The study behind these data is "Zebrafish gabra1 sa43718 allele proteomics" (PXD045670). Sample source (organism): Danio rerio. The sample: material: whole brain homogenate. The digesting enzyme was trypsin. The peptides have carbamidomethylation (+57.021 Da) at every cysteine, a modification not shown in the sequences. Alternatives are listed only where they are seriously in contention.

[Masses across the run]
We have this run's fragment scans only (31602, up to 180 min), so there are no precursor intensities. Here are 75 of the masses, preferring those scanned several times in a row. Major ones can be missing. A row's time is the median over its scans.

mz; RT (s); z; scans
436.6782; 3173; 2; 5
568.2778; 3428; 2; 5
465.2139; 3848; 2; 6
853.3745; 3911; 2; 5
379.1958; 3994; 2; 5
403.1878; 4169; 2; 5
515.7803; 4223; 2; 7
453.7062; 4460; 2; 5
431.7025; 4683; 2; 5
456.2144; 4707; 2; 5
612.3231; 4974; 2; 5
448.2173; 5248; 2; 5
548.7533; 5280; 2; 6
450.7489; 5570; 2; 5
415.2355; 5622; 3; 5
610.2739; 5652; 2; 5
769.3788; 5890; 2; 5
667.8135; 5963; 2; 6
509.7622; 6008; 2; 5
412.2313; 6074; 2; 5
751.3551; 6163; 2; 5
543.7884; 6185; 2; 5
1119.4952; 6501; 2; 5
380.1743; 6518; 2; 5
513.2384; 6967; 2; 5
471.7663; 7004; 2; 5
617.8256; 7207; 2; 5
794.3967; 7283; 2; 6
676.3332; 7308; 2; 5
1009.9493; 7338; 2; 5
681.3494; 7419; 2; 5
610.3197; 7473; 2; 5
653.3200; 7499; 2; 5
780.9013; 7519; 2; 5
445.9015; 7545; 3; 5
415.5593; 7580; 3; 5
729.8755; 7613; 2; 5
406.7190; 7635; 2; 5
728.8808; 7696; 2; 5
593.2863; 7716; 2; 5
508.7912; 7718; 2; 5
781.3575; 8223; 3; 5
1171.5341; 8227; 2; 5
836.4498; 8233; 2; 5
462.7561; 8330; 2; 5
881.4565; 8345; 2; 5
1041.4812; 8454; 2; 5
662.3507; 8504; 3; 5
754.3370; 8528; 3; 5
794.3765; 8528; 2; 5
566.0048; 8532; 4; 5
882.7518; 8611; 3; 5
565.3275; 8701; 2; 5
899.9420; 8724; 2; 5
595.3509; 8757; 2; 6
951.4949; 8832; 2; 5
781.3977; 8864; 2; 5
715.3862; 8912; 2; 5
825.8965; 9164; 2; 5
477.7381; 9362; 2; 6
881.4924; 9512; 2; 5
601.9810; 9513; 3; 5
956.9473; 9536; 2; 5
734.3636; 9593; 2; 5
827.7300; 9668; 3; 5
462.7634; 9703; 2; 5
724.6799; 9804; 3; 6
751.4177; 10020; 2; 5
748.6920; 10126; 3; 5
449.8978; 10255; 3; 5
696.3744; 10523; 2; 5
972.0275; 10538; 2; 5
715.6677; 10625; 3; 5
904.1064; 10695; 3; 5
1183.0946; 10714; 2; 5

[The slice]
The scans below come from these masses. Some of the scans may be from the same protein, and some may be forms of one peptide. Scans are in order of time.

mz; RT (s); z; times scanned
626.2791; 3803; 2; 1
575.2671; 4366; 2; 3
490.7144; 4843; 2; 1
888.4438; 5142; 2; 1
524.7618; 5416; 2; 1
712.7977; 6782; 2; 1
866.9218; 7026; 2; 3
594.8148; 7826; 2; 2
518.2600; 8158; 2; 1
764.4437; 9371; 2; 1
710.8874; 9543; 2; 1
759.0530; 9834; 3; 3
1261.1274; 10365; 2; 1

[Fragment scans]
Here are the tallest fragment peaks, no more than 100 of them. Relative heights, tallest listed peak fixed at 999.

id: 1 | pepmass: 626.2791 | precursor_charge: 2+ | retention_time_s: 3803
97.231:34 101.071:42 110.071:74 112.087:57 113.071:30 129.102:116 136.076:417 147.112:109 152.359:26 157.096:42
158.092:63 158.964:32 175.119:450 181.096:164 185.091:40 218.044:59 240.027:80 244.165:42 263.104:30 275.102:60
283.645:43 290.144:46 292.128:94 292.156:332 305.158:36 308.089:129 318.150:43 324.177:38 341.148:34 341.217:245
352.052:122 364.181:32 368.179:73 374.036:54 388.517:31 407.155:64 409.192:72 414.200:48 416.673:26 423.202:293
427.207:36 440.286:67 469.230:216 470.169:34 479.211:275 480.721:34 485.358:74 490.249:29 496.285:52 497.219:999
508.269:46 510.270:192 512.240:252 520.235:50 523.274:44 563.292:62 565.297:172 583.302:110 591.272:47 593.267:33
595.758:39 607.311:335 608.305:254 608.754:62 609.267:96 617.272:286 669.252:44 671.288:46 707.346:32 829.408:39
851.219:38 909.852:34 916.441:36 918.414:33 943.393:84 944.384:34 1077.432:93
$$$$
Match: YQDFDHRDR, probability 98%
Protein: Scaffold attachment factor B1 isoform X1 (safb, A0AC58IDS4)
Fragment annotation: imm. Q (101.071); imm. H (110.071); imm. R-NH3 (112.087); imm. Y (136.076); y1-NH3 (158.092); y1 (175.119); b2-NH3 (275.102); y4-NH3 2+ (283.645); y2 (290.144); b2 (292.128); y4 2+ (292.156); b3 (407.155); DHR internal (409.192); y6-H2O 2+ (414.200); y6 2+ (423.202); y4-H2O (565.297); y4 (583.302); precursor-H2O 2+ (617.272); b5 (669.252); y7-NH3 (943.393); b8 (1077.432)

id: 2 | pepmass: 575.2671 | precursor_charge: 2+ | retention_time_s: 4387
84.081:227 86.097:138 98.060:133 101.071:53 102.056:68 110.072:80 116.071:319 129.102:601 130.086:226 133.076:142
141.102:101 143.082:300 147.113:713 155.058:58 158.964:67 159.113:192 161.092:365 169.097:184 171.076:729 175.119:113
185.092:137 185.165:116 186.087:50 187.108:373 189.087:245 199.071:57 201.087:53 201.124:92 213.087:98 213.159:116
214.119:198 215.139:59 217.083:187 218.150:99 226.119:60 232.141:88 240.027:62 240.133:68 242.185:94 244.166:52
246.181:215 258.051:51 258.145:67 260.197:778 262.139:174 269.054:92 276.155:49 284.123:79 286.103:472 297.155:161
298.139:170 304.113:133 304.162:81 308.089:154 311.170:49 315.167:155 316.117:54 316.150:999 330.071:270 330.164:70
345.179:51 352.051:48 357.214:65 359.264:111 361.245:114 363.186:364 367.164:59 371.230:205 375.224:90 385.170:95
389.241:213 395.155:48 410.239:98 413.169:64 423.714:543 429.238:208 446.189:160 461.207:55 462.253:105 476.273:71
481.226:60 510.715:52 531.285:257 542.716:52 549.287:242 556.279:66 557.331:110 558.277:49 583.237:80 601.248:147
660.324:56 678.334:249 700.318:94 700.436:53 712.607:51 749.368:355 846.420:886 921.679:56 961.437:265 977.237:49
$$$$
Match: STDPAESSEVK, probability 99%
Protein: Scaffold attachment factor B1 isoform X1 (safb, A0AC58IDS4)
Fragment annotation: imm. K-NH3 (84.081); imm. E (102.056); y1-H2O (129.102); y1-NH3 (130.086); y1 (147.113); a2 (161.092); b2-H2O (171.076); b2 (189.087); y2 (246.181); DPA internal (284.123); b3-H2O (286.103); PAE internal (298.139); b3 (304.113); SEV internal (316.150); y3-H2O (357.214); y3 (375.224); TDPA internal (385.170); DPAE internal (413.169); y8 2+ (423.714); y4 (462.253); y9 2+ (481.226); y5 (549.287); b6-H2O (583.237); b6 (601.248); y6-H2O (660.324); y6 (678.334); y7 (749.368); y8 (846.420)

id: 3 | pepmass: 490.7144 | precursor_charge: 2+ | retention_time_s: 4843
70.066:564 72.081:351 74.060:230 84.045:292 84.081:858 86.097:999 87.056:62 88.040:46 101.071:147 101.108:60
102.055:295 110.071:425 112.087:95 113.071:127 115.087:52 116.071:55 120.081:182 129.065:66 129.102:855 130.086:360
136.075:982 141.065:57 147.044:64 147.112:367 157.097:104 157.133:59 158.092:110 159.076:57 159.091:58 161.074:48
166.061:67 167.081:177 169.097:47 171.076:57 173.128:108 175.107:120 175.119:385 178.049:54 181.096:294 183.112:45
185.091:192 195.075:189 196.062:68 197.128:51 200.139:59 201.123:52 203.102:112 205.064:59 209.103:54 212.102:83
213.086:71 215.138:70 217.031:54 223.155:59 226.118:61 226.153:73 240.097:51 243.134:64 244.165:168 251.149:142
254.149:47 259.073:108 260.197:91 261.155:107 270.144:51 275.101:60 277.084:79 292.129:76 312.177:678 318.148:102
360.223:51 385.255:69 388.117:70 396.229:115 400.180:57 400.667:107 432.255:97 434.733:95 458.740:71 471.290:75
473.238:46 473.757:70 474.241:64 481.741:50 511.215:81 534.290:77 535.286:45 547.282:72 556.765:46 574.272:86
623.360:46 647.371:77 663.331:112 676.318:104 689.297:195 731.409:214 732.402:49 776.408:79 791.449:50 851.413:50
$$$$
Compared with scan 1, this peptide measures about 271.13 Da lighter. Recurring here: scan 1's b2 and y1. Shifted by that mass: that scan's y4 to 312.177 (y2 here).
Match: YQDFDHR, probability 95%
Protein: Scaffold attachment factor B1 isoform X1 (safb, A0AC58IDS4)
Fragment annotation: imm. Q-NH3 (84.045); imm. D (88.040); imm. Q (101.071); imm. H (110.071); imm. R-NH3 (112.087); imm. F (120.081); imm. Y (136.075); y1-NH3 (158.092); y1 (175.119); b2-NH3 (275.101); b2 (292.129); y2 (312.177); y6-H2O 2+ (400.180); y6-NH3 2+ (400.667); y4 (574.272); y5 (689.297)

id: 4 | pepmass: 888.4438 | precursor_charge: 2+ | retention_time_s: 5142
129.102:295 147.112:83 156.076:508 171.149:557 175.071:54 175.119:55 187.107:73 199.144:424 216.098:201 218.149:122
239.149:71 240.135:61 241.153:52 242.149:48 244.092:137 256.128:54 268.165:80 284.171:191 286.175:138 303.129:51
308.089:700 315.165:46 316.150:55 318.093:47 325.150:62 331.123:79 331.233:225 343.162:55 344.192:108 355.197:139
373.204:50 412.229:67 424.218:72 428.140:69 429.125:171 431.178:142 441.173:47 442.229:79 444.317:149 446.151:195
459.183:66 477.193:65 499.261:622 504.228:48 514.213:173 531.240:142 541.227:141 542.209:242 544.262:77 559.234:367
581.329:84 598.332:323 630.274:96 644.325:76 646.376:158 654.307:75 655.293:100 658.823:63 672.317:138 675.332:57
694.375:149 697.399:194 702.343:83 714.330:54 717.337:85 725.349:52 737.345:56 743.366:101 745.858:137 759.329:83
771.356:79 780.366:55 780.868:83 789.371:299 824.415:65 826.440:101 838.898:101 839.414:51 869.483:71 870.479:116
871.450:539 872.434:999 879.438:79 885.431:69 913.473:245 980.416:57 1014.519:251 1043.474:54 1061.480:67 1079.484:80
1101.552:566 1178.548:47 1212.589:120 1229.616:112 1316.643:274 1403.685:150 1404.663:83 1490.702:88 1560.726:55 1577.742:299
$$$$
Match: VVSSSSQSTSEVVSQKH, probability 99%
Protein: Keratin 92 (krt92, A0A8M1N5Q5) (or a close relative)
Fragment annotation: y1 (156.076); a2 (171.149); SS internal (175.071); VS internal (187.107); b2 (199.144); SQ internal (216.098); b3-H2O (268.165); y2 (284.171); b3 (286.175); SSQ internal (303.129); VSQ internal (315.165); SEV internal (316.150); SQK internal (344.192); b4-H2O (355.197); b4 (373.204); y3 (412.229); b5-H2O (442.229); y4 (499.261); y5 (598.332); y12 2+ (658.823); b7 (675.332); y6 (697.399); y13 2+ (702.343); y14-NH3 2+ (737.345); y14 2+ (745.858); y15-H2O 2+ (780.366); y15-NH3 2+ (780.868); y15 2+ (789.371); y7 (826.440); y16 2+ (838.898); precursor-H2O 2+ (879.438); y8 (913.473); y9 (1014.519); b11-H2O (1061.480); b11 (1079.484); y10 (1101.552); b12 (1178.548); y11-NH3 (1212.589); y11 (1229.616); y12 (1316.643); y13 (1403.685); y14 (1490.702); y15-NH3 (1560.726); y15 (1577.742)

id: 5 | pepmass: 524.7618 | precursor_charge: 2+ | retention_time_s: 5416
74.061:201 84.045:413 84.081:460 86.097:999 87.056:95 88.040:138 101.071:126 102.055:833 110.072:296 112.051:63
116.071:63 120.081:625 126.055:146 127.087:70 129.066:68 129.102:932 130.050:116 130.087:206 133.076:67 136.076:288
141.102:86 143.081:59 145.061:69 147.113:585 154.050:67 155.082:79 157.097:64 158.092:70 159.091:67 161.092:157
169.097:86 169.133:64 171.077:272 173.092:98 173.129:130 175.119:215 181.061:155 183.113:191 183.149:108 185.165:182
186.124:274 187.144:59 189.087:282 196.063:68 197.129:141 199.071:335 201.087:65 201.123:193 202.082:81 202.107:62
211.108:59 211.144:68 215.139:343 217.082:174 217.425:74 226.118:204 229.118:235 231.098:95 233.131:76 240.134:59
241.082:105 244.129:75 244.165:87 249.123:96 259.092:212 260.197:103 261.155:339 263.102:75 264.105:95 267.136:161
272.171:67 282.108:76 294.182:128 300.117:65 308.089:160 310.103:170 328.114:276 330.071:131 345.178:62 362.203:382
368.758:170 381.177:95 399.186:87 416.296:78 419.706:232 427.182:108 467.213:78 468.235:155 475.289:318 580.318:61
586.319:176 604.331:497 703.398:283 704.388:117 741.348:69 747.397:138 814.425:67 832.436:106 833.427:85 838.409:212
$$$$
Match: ESEVELTNK, probability 99%
Protein: Scaffold attachment factor B1 isoform X1 (safb, A0AC58IDS4)
Fragment annotation: imm. T (74.061); imm. E-H2O (84.045); imm. K-NH3 (84.081); imm. L/I (86.097); imm. N (87.056); a1 (102.055); y1-H2O (129.102); y1-NH3 (130.087); y1 (147.113); a2 (189.087); b2-H2O (199.071); b2 (217.082); y2-NH3 (244.129); y2 (261.155); b3-H2O (328.114); y3-NH3 (345.178); y3 (362.203); b4-H2O (427.182); y4 (475.289); y5-H2O (586.319); y5 (604.331); y6 (703.398); y7-H2O (814.425); y7 (832.436)

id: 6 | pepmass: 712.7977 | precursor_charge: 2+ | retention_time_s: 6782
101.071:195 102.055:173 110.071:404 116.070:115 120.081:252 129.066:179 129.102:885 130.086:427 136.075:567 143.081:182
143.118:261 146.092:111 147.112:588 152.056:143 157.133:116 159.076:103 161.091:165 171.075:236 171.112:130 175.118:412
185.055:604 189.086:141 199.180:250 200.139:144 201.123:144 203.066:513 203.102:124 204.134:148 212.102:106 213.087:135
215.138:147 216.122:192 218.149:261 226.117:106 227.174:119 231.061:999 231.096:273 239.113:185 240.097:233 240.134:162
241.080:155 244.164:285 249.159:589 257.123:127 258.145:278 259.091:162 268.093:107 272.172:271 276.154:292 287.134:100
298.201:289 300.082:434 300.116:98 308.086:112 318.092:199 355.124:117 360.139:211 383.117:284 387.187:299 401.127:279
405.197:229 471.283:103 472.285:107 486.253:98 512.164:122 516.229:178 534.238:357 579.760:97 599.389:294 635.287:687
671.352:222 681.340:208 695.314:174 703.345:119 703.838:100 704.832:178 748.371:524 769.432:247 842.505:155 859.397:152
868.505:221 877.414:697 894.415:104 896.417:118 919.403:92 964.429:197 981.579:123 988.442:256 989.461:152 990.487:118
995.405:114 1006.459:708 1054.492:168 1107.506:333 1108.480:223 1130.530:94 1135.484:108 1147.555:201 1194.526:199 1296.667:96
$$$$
Match: DDSTEELTEEEK, probability 99%
Protein: Scaffold attachment factor B1 isoform X1 (safb, A0AC58IDS4)
Fragment annotation: imm. E (102.055); y1-H2O (129.102); y1-NH3 (130.086); y1 (147.112); a2 (203.066); b2 (231.061); y2-H2O (258.145); y2 (276.154); b3-H2O (300.082); b3 (318.092); TEE internal (360.139); y3-H2O (387.187); b4-H2O (401.127); y3 (405.197); y4-H2O (516.229); y4 (534.238); y5 (635.287); y6 (748.371); y7-H2O (859.397); y7 (877.414); y8-H2O (988.442); y8 (1006.459); y9 (1107.506); y10 (1194.526)

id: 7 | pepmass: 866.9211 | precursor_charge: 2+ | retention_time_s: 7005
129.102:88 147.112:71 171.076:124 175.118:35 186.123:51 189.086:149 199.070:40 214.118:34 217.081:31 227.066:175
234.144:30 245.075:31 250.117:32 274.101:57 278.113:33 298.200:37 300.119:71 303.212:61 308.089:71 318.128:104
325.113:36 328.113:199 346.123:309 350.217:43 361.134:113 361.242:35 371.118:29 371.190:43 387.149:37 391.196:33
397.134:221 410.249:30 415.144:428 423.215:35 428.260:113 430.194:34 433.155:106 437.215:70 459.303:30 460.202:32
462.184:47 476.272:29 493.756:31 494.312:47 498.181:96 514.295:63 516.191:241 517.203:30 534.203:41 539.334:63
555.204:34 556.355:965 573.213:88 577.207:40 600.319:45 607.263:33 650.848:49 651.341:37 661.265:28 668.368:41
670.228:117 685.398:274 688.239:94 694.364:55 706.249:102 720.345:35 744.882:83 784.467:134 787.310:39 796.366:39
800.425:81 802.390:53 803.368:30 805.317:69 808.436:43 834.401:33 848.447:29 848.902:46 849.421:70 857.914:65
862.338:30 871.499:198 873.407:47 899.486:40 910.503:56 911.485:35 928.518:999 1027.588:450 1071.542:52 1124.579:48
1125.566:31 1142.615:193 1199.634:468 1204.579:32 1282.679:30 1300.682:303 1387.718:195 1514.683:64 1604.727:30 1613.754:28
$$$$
Match: [Acetyl]-SDTSTGDVGSVEPGVRK, probability 99%
Protein: Scaffold attachment factor B1 isoform X1 (safb, A0AC58IDS4)
Fragment annotation: y1-H2O (129.102); y1 (147.112); TS-H2O internal (171.076); TS internal (189.086); a2 (217.081); b2-H2O (227.066); b2 (245.075); TGD internal (274.101); y2 (303.212); a3 (318.128); b3-H2O (328.113); b3 (346.123); STGD internal (361.134); PGVR internal (410.249); b4-H2O (415.144); b4 (433.155); y4 (459.303); y10 2+ (514.295); b5-H2O (516.191); b5 (534.203); y5-NH3 (539.334); y5 (556.355); b6-H2O (573.213); y12 2+ (600.319); y13 2+ (650.848); y6-NH3 (668.368); y6 (685.398); b7-H2O (688.239); y14 2+ (694.364); b7 (706.249); y15 2+ (744.882); y7 (784.467); b8-H2O (787.310); y16 2+ (802.390); b8 (805.317); precursor-H2O 2+ (857.914); b9 (862.338); y8 (871.499); y9-H2O (910.503); y9-NH3 (911.485); y9 (928.518); y10 (1027.588); y11 (1142.615); y12 (1199.634); y13-H2O (1282.679); y13 (1300.682); y14 (1387.718)

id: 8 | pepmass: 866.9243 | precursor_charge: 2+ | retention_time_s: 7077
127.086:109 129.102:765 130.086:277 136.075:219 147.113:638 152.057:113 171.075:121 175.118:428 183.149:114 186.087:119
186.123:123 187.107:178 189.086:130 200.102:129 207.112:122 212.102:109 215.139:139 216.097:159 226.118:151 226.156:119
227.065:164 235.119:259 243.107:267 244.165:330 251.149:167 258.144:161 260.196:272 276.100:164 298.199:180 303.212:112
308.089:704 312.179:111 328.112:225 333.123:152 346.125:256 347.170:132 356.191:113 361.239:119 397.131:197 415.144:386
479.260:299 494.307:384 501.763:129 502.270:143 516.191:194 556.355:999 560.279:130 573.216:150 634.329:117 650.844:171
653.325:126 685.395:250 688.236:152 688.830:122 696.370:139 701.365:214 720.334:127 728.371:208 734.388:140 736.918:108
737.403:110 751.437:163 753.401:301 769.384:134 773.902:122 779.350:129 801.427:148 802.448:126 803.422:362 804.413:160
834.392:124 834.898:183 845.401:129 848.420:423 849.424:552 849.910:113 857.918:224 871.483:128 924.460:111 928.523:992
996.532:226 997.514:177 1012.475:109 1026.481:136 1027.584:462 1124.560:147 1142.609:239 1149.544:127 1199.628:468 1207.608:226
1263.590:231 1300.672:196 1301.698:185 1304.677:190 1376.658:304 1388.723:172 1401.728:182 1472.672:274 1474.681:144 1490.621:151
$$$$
Same precursor as scan 7. Shared peaks include that scan's y6, y8, y9, y10, y11, y12, y13 and y13 2+.
Match: [Acetyl]-SDTSTGDVGSVEPGVRK, probability 99%
Protein: Scaffold attachment factor B1 isoform X1 (safb, A0AC58IDS4)
Fragment annotation: y1-H2O (129.102); y1-NH3 (130.086); y1 (147.113); b2-H2O (227.065); y2 (303.212); b3-H2O (328.112); b3 (346.125); b4-H2O (415.144); b5-H2O (516.191); y5 (556.355); b6-H2O (573.216); y13 2+ (650.844); y6 (685.395); b7-H2O (688.236); precursor-H2O 2+ (857.918); y8 (871.483); y9 (928.523); y10 (1027.584); y11 (1142.609); y12 (1199.628); y13 (1300.672)

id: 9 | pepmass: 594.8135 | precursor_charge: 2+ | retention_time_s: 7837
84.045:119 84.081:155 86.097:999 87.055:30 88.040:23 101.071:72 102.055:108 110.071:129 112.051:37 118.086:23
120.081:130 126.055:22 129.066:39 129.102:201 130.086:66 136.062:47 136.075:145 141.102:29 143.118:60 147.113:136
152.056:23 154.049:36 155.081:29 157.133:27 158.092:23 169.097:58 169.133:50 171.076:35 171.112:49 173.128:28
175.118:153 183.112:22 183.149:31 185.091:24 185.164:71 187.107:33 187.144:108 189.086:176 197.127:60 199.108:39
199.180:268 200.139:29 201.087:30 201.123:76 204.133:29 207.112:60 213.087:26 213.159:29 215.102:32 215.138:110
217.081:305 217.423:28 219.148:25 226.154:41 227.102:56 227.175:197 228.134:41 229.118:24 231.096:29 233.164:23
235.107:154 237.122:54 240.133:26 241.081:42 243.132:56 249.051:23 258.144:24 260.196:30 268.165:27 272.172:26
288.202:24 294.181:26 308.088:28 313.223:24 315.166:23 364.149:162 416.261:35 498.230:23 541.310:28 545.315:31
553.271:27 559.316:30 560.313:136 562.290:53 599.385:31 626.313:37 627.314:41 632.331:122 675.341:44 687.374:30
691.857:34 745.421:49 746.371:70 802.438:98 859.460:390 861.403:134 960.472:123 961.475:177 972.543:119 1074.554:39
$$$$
Match: ESIVQTDQIR, probability 65%
Protein: Parafibromin (cdc73, X1WHN7), if the peptide is right
Fragment annotation: imm. E-H2O (84.045); imm. L/I (86.097); imm. D (88.040); imm. Q (101.071); a1 (102.055); y1-NH3 (158.092); y1 (175.118); a2 (189.086); b2 (217.081); y2 (288.202); y3 (416.261); y5 (632.331); y7 (859.460); y8 (972.543)

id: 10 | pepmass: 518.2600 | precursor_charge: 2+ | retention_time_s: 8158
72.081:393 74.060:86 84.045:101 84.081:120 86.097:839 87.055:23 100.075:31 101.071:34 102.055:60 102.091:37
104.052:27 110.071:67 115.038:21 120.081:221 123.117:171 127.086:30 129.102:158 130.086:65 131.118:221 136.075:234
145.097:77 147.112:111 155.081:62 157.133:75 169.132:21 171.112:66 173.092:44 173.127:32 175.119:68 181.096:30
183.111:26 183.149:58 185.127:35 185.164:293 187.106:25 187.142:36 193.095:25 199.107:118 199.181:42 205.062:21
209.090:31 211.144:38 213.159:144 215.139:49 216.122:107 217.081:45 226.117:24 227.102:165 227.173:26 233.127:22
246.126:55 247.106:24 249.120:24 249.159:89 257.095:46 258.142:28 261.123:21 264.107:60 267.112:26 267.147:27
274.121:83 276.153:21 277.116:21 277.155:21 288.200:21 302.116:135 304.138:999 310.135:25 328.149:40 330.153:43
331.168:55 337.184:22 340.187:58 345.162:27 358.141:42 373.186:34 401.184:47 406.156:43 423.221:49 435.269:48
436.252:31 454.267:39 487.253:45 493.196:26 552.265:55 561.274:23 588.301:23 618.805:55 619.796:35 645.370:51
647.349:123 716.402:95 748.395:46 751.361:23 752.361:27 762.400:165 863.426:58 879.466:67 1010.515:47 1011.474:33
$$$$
Match: LCPIEFEK, probability 90%
Protein: E1 ubiquitin-activating enzyme (uba1, A0A8M2B975)
Fragment annotation: imm. E-H2O (84.045); imm. K-NH3 (84.081); imm. L/I (86.097); imm. E (102.055); imm. F (120.081); y1-H2O (129.102); y1-NH3 (130.086); y1 (147.112); a2 (246.126); y2-H2O (258.142); b2 (274.121); y2 (276.153); PIE internal (340.187); y6-NH3 2+ (373.186); EFE internal (406.156); y3 (423.221); PIEF internal (487.253); y4 (552.265); y6 (762.400)

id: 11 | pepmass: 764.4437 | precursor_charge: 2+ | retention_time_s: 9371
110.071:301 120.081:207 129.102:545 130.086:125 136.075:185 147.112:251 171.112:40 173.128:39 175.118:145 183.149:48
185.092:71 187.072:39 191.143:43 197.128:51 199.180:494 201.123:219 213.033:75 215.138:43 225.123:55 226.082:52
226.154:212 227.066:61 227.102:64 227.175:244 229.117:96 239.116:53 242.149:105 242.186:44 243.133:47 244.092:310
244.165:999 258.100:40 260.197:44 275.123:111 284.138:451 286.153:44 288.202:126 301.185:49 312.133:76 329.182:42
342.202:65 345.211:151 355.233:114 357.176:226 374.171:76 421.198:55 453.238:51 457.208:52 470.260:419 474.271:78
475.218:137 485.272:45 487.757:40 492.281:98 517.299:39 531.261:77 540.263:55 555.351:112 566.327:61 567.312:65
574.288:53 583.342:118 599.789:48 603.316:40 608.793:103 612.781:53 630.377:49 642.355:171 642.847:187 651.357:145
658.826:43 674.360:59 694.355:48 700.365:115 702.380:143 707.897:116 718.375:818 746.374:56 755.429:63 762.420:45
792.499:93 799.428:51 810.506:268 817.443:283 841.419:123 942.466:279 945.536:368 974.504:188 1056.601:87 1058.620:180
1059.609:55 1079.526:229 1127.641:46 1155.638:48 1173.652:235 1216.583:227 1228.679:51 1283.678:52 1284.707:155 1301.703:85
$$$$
Match: LLQDIKVPEFTPK, probability 99%
Protein: E1 ubiquitin-activating enzyme (uba1, A0A8M2B975)
Fragment annotation: imm. F (120.081); y1-H2O (129.102); y1-NH3 (130.086); y1 (147.112); VP internal (197.128); a2 (199.180); DI-CO internal (201.123); y2-H2O (226.154); PE internal (227.102); b2 (227.175); DI internal (229.117); LQ internal (242.149); IK internal (242.186); QD internal (244.092); y2 (244.165); y3 (345.211); b3 (355.233); LQD internal (357.176); PEF internal (374.171); b4-NH3 (453.238); b4 (470.260); y4-H2O (474.271); PEFT internal (475.218); QDIK internal (485.272); y4 (492.281); a5 (555.351); b5 (583.342); y5-H2O (603.316); y11-H2O 2+ (642.355); y11-NH3 2+ (642.847); y11 2+ (651.357); y6-H2O (700.365); y12 2+ (707.897); y6 (718.375); precursor-H2O 2+ (755.429); b7-H2O (792.499); y7-H2O (799.428); b7 (810.506); y7 (817.443); y8 (945.536); y9 (1058.620); y10-H2O (1155.638); y10 (1173.652); b11 (1284.707); y11 (1301.703)
Further peaks fit a co-eluting peptide: LGQTAGQQILEQLK (2+, m/z 763.93): b2 (171.112); y2 (260.197); y4 (517.299); y5 (630.377); y9 (1056.601); y10 (1127.641); y11 (1228.679)

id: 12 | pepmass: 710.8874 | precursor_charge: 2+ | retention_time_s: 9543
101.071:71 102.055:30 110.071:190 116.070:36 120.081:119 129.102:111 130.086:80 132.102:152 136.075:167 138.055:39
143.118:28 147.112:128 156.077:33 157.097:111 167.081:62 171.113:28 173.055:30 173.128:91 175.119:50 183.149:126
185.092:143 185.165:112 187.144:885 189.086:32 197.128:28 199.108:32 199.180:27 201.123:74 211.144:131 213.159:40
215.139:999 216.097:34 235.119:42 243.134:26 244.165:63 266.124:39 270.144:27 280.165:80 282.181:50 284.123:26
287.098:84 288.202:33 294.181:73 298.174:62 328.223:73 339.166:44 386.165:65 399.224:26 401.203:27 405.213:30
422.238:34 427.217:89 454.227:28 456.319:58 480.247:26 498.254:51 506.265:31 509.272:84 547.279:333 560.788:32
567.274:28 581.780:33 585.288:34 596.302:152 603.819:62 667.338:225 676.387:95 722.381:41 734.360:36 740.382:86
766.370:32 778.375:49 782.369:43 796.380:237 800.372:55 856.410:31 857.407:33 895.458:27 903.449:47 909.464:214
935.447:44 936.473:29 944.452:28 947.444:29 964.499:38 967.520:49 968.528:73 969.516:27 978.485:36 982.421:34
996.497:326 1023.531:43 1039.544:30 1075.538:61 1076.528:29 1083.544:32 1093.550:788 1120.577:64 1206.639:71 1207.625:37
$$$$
Match: TLLPSLEASSQFK, probability 99%
Protein: E1 ubiquitin-activating enzyme (uba1, A0A8M2B975)
Fragment annotation: imm. Q (101.071); imm. E (102.055); imm. F (120.081); y1-H2O (129.102); y1-NH3 (130.086); y1 (147.112); PS-CO internal (157.097); PS-H2O internal (167.081); SL-CO internal (173.128); LP-CO internal (183.149); PS internal (185.092); a2 (187.144); b2-H2O (197.128); SL internal (201.123); LP internal (211.144); b2 (215.139); SQ internal (216.097); LE internal (243.134); LPS-H2O internal (280.165); y2 (294.181); LPS internal (298.174); b3 (328.223); SLEA internal (401.203); y3-NH3 (405.213); y3 (422.238); PSLE internal (427.217); PSLEA internal (498.254); y4 (509.272); y10 2+ (547.279); PSLEAS internal (585.288); y5 (596.302); y11 2+ (603.819); y6 (667.338); y7-H2O (778.375); y7 (796.380); y8 (909.464); y9-H2O (978.485); y9 (996.497); y10-H2O (1075.538); y10-NH3 (1076.528); y10 (1093.550); y11 (1206.639)

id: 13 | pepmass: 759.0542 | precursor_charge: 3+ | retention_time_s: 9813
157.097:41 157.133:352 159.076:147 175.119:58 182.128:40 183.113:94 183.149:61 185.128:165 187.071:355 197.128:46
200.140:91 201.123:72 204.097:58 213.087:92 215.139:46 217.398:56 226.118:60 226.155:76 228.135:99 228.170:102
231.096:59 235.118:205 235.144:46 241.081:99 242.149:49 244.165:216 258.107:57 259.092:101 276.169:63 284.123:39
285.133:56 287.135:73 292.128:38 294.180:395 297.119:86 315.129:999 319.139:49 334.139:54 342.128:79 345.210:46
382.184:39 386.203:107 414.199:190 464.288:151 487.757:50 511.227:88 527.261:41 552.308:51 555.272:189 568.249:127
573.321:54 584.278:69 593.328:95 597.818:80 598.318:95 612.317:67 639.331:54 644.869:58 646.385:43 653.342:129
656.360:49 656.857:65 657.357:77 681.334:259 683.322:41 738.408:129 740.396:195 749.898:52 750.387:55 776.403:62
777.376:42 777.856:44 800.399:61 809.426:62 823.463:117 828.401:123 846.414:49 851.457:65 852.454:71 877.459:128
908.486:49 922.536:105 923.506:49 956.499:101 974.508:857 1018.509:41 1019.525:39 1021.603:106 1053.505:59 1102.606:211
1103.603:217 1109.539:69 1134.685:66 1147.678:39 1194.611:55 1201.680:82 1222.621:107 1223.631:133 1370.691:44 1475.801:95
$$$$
Match: AIEEEGGNPDEIVVHLDITPK, probability 90%
Protein: Scaffold attachment factor B1 isoform X1 (safb, A0AC58IDS4)
Fragment annotation: a2 (157.133); b2 (185.128); y2-H2O (226.155); y2 (244.165); y3 (345.210); y5 (573.321); y13 2+ (738.408); y7 (823.463); y16 2+ (852.454); y8 (922.536); y9 (1021.603); y10 (1134.685); y13 (1475.801)

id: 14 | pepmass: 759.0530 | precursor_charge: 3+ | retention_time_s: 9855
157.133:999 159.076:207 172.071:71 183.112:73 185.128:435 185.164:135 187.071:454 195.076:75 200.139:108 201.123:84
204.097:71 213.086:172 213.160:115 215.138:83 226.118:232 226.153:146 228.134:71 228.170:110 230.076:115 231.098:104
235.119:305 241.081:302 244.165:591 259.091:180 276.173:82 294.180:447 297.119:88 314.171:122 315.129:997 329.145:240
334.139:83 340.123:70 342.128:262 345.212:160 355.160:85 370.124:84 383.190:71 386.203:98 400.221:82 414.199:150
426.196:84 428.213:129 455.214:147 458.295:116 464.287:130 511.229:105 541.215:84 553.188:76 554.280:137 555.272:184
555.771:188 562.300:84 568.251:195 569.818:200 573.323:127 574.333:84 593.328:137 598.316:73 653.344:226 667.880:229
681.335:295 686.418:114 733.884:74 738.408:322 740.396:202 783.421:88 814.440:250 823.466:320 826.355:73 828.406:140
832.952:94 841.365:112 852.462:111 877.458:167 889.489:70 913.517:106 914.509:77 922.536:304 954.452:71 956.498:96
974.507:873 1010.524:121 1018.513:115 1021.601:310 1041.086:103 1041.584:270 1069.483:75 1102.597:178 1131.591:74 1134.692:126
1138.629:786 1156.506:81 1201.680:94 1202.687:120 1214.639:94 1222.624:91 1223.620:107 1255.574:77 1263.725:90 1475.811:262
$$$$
Same precursor as scan 13. The peaks in common include scan 13's y3, y5, y7, y8, y9, y10, y13 and y13 2+.
Match: AIEEEGGNPDEIVVHLDITPK, probability 99%
Protein: Scaffold attachment factor B1 isoform X1 (safb, A0AC58IDS4)
Fragment annotation: a2 (157.133); b2 (185.128); y2-H2O (226.153); y2 (244.165); b3 (314.171); PDE internal (342.128); y3 (345.212); PDEI internal (455.214); y4 (458.295); PDEIV internal (554.280); y5 (573.323); y13 2+ (738.408); y7 (823.466); y8 (922.536); y9 (1021.601); y10 (1134.692); y11 (1263.725); y13 (1475.811)

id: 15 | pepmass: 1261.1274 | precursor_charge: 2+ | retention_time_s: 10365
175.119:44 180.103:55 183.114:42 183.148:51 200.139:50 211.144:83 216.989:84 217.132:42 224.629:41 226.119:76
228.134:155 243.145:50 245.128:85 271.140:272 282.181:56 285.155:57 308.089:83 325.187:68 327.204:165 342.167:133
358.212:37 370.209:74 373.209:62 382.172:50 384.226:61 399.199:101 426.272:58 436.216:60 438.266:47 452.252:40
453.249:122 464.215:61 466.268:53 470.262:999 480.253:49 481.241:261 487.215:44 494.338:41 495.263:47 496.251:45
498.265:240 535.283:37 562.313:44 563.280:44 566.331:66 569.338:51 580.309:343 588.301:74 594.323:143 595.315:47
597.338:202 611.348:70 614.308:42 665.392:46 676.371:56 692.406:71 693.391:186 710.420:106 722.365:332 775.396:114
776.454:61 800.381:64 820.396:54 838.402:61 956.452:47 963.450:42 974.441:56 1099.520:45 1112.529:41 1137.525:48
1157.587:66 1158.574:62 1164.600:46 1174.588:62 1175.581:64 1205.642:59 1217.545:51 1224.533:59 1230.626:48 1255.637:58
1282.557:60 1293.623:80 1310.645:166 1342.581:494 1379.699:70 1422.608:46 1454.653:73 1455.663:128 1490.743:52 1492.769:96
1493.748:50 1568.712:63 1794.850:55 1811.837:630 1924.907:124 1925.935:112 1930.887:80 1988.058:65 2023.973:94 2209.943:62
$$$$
Match: GNVQVVIPFITESYSSSQDPPEK, probability 98%
Protein: E1 ubiquitin-activating enzyme (uba1, A0A8M2B975)
Fragment annotation: IP-CO internal (183.148); VQ-CO internal (200.139); IP internal (211.144); PF-CO internal (217.132); VQ internal (228.134); a3 (243.145); PF internal (245.128); b3 (271.140); VQV internal (327.204); IPF internal (358.212); y3 (373.209); b4-NH3 (382.172); b4 (399.199); VQVV internal (426.272); y4-H2O (452.252); y4 (470.262); b5-H2O (480.253); b5-NH3 (481.241); b5 (498.265); a6 (569.338); b6-NH3 (580.309); PFITE internal (588.301); b6 (597.338); b7-H2O (692.406); b7-NH3 (693.391); b7 (710.420); y7 (800.381); y9 (974.441); y10 (1137.525); y21 2+ (1175.581); y11 (1224.533); y13 (1454.653); y13 M+1 (1455.663); y16 (1811.837); y17 (1924.907); y18 (2023.973)

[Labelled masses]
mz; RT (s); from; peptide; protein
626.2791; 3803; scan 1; YQDFDHRDR; safb
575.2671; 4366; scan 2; STDPAESSEVK; safb
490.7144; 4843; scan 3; YQDFDHR; safb
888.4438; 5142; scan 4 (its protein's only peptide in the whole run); VVSSSSQSTSEVVSQKH; krt92 (or a close relative) (rests on one peptide)
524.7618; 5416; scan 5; ESEVELTNK; safb
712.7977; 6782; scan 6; DDSTEELTEEEK; safb
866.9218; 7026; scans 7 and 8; [Acetyl]-SDTSTGDVGSVEPGVRK; safb
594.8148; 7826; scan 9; ESIVQTDQIR (uncertain); cdc73, if the peptide is right
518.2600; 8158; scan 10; LCPIEFEK; uba1
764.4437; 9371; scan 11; LLQDIKVPEFTPK; uba1
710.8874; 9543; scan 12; TLLPSLEASSQFK; uba1
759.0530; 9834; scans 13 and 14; AIEEEGGNPDEIVVHLDITPK; safb
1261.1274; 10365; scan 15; GNVQVVIPFITESYSSSQDPPEK; uba1

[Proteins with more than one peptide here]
- Scans 1, 2, 3, 5, 6, 7, 8, 13 and 14: 7 peptides of Scaffold attachment factor B1 isoform X1 (safb, A0AC58IDS4). These scans cover residues 35-51, 85-105, 264-275, 316-324, 374-384 and 739-747 of its 888 residues.
- Scans 10, 11, 12 and 15: 4 peptides of E1 ubiquitin-activating enzyme (uba1, A0A8M2B975). These scans cover residues 605-627, 790-802 and 831-851 of its 1058 residues.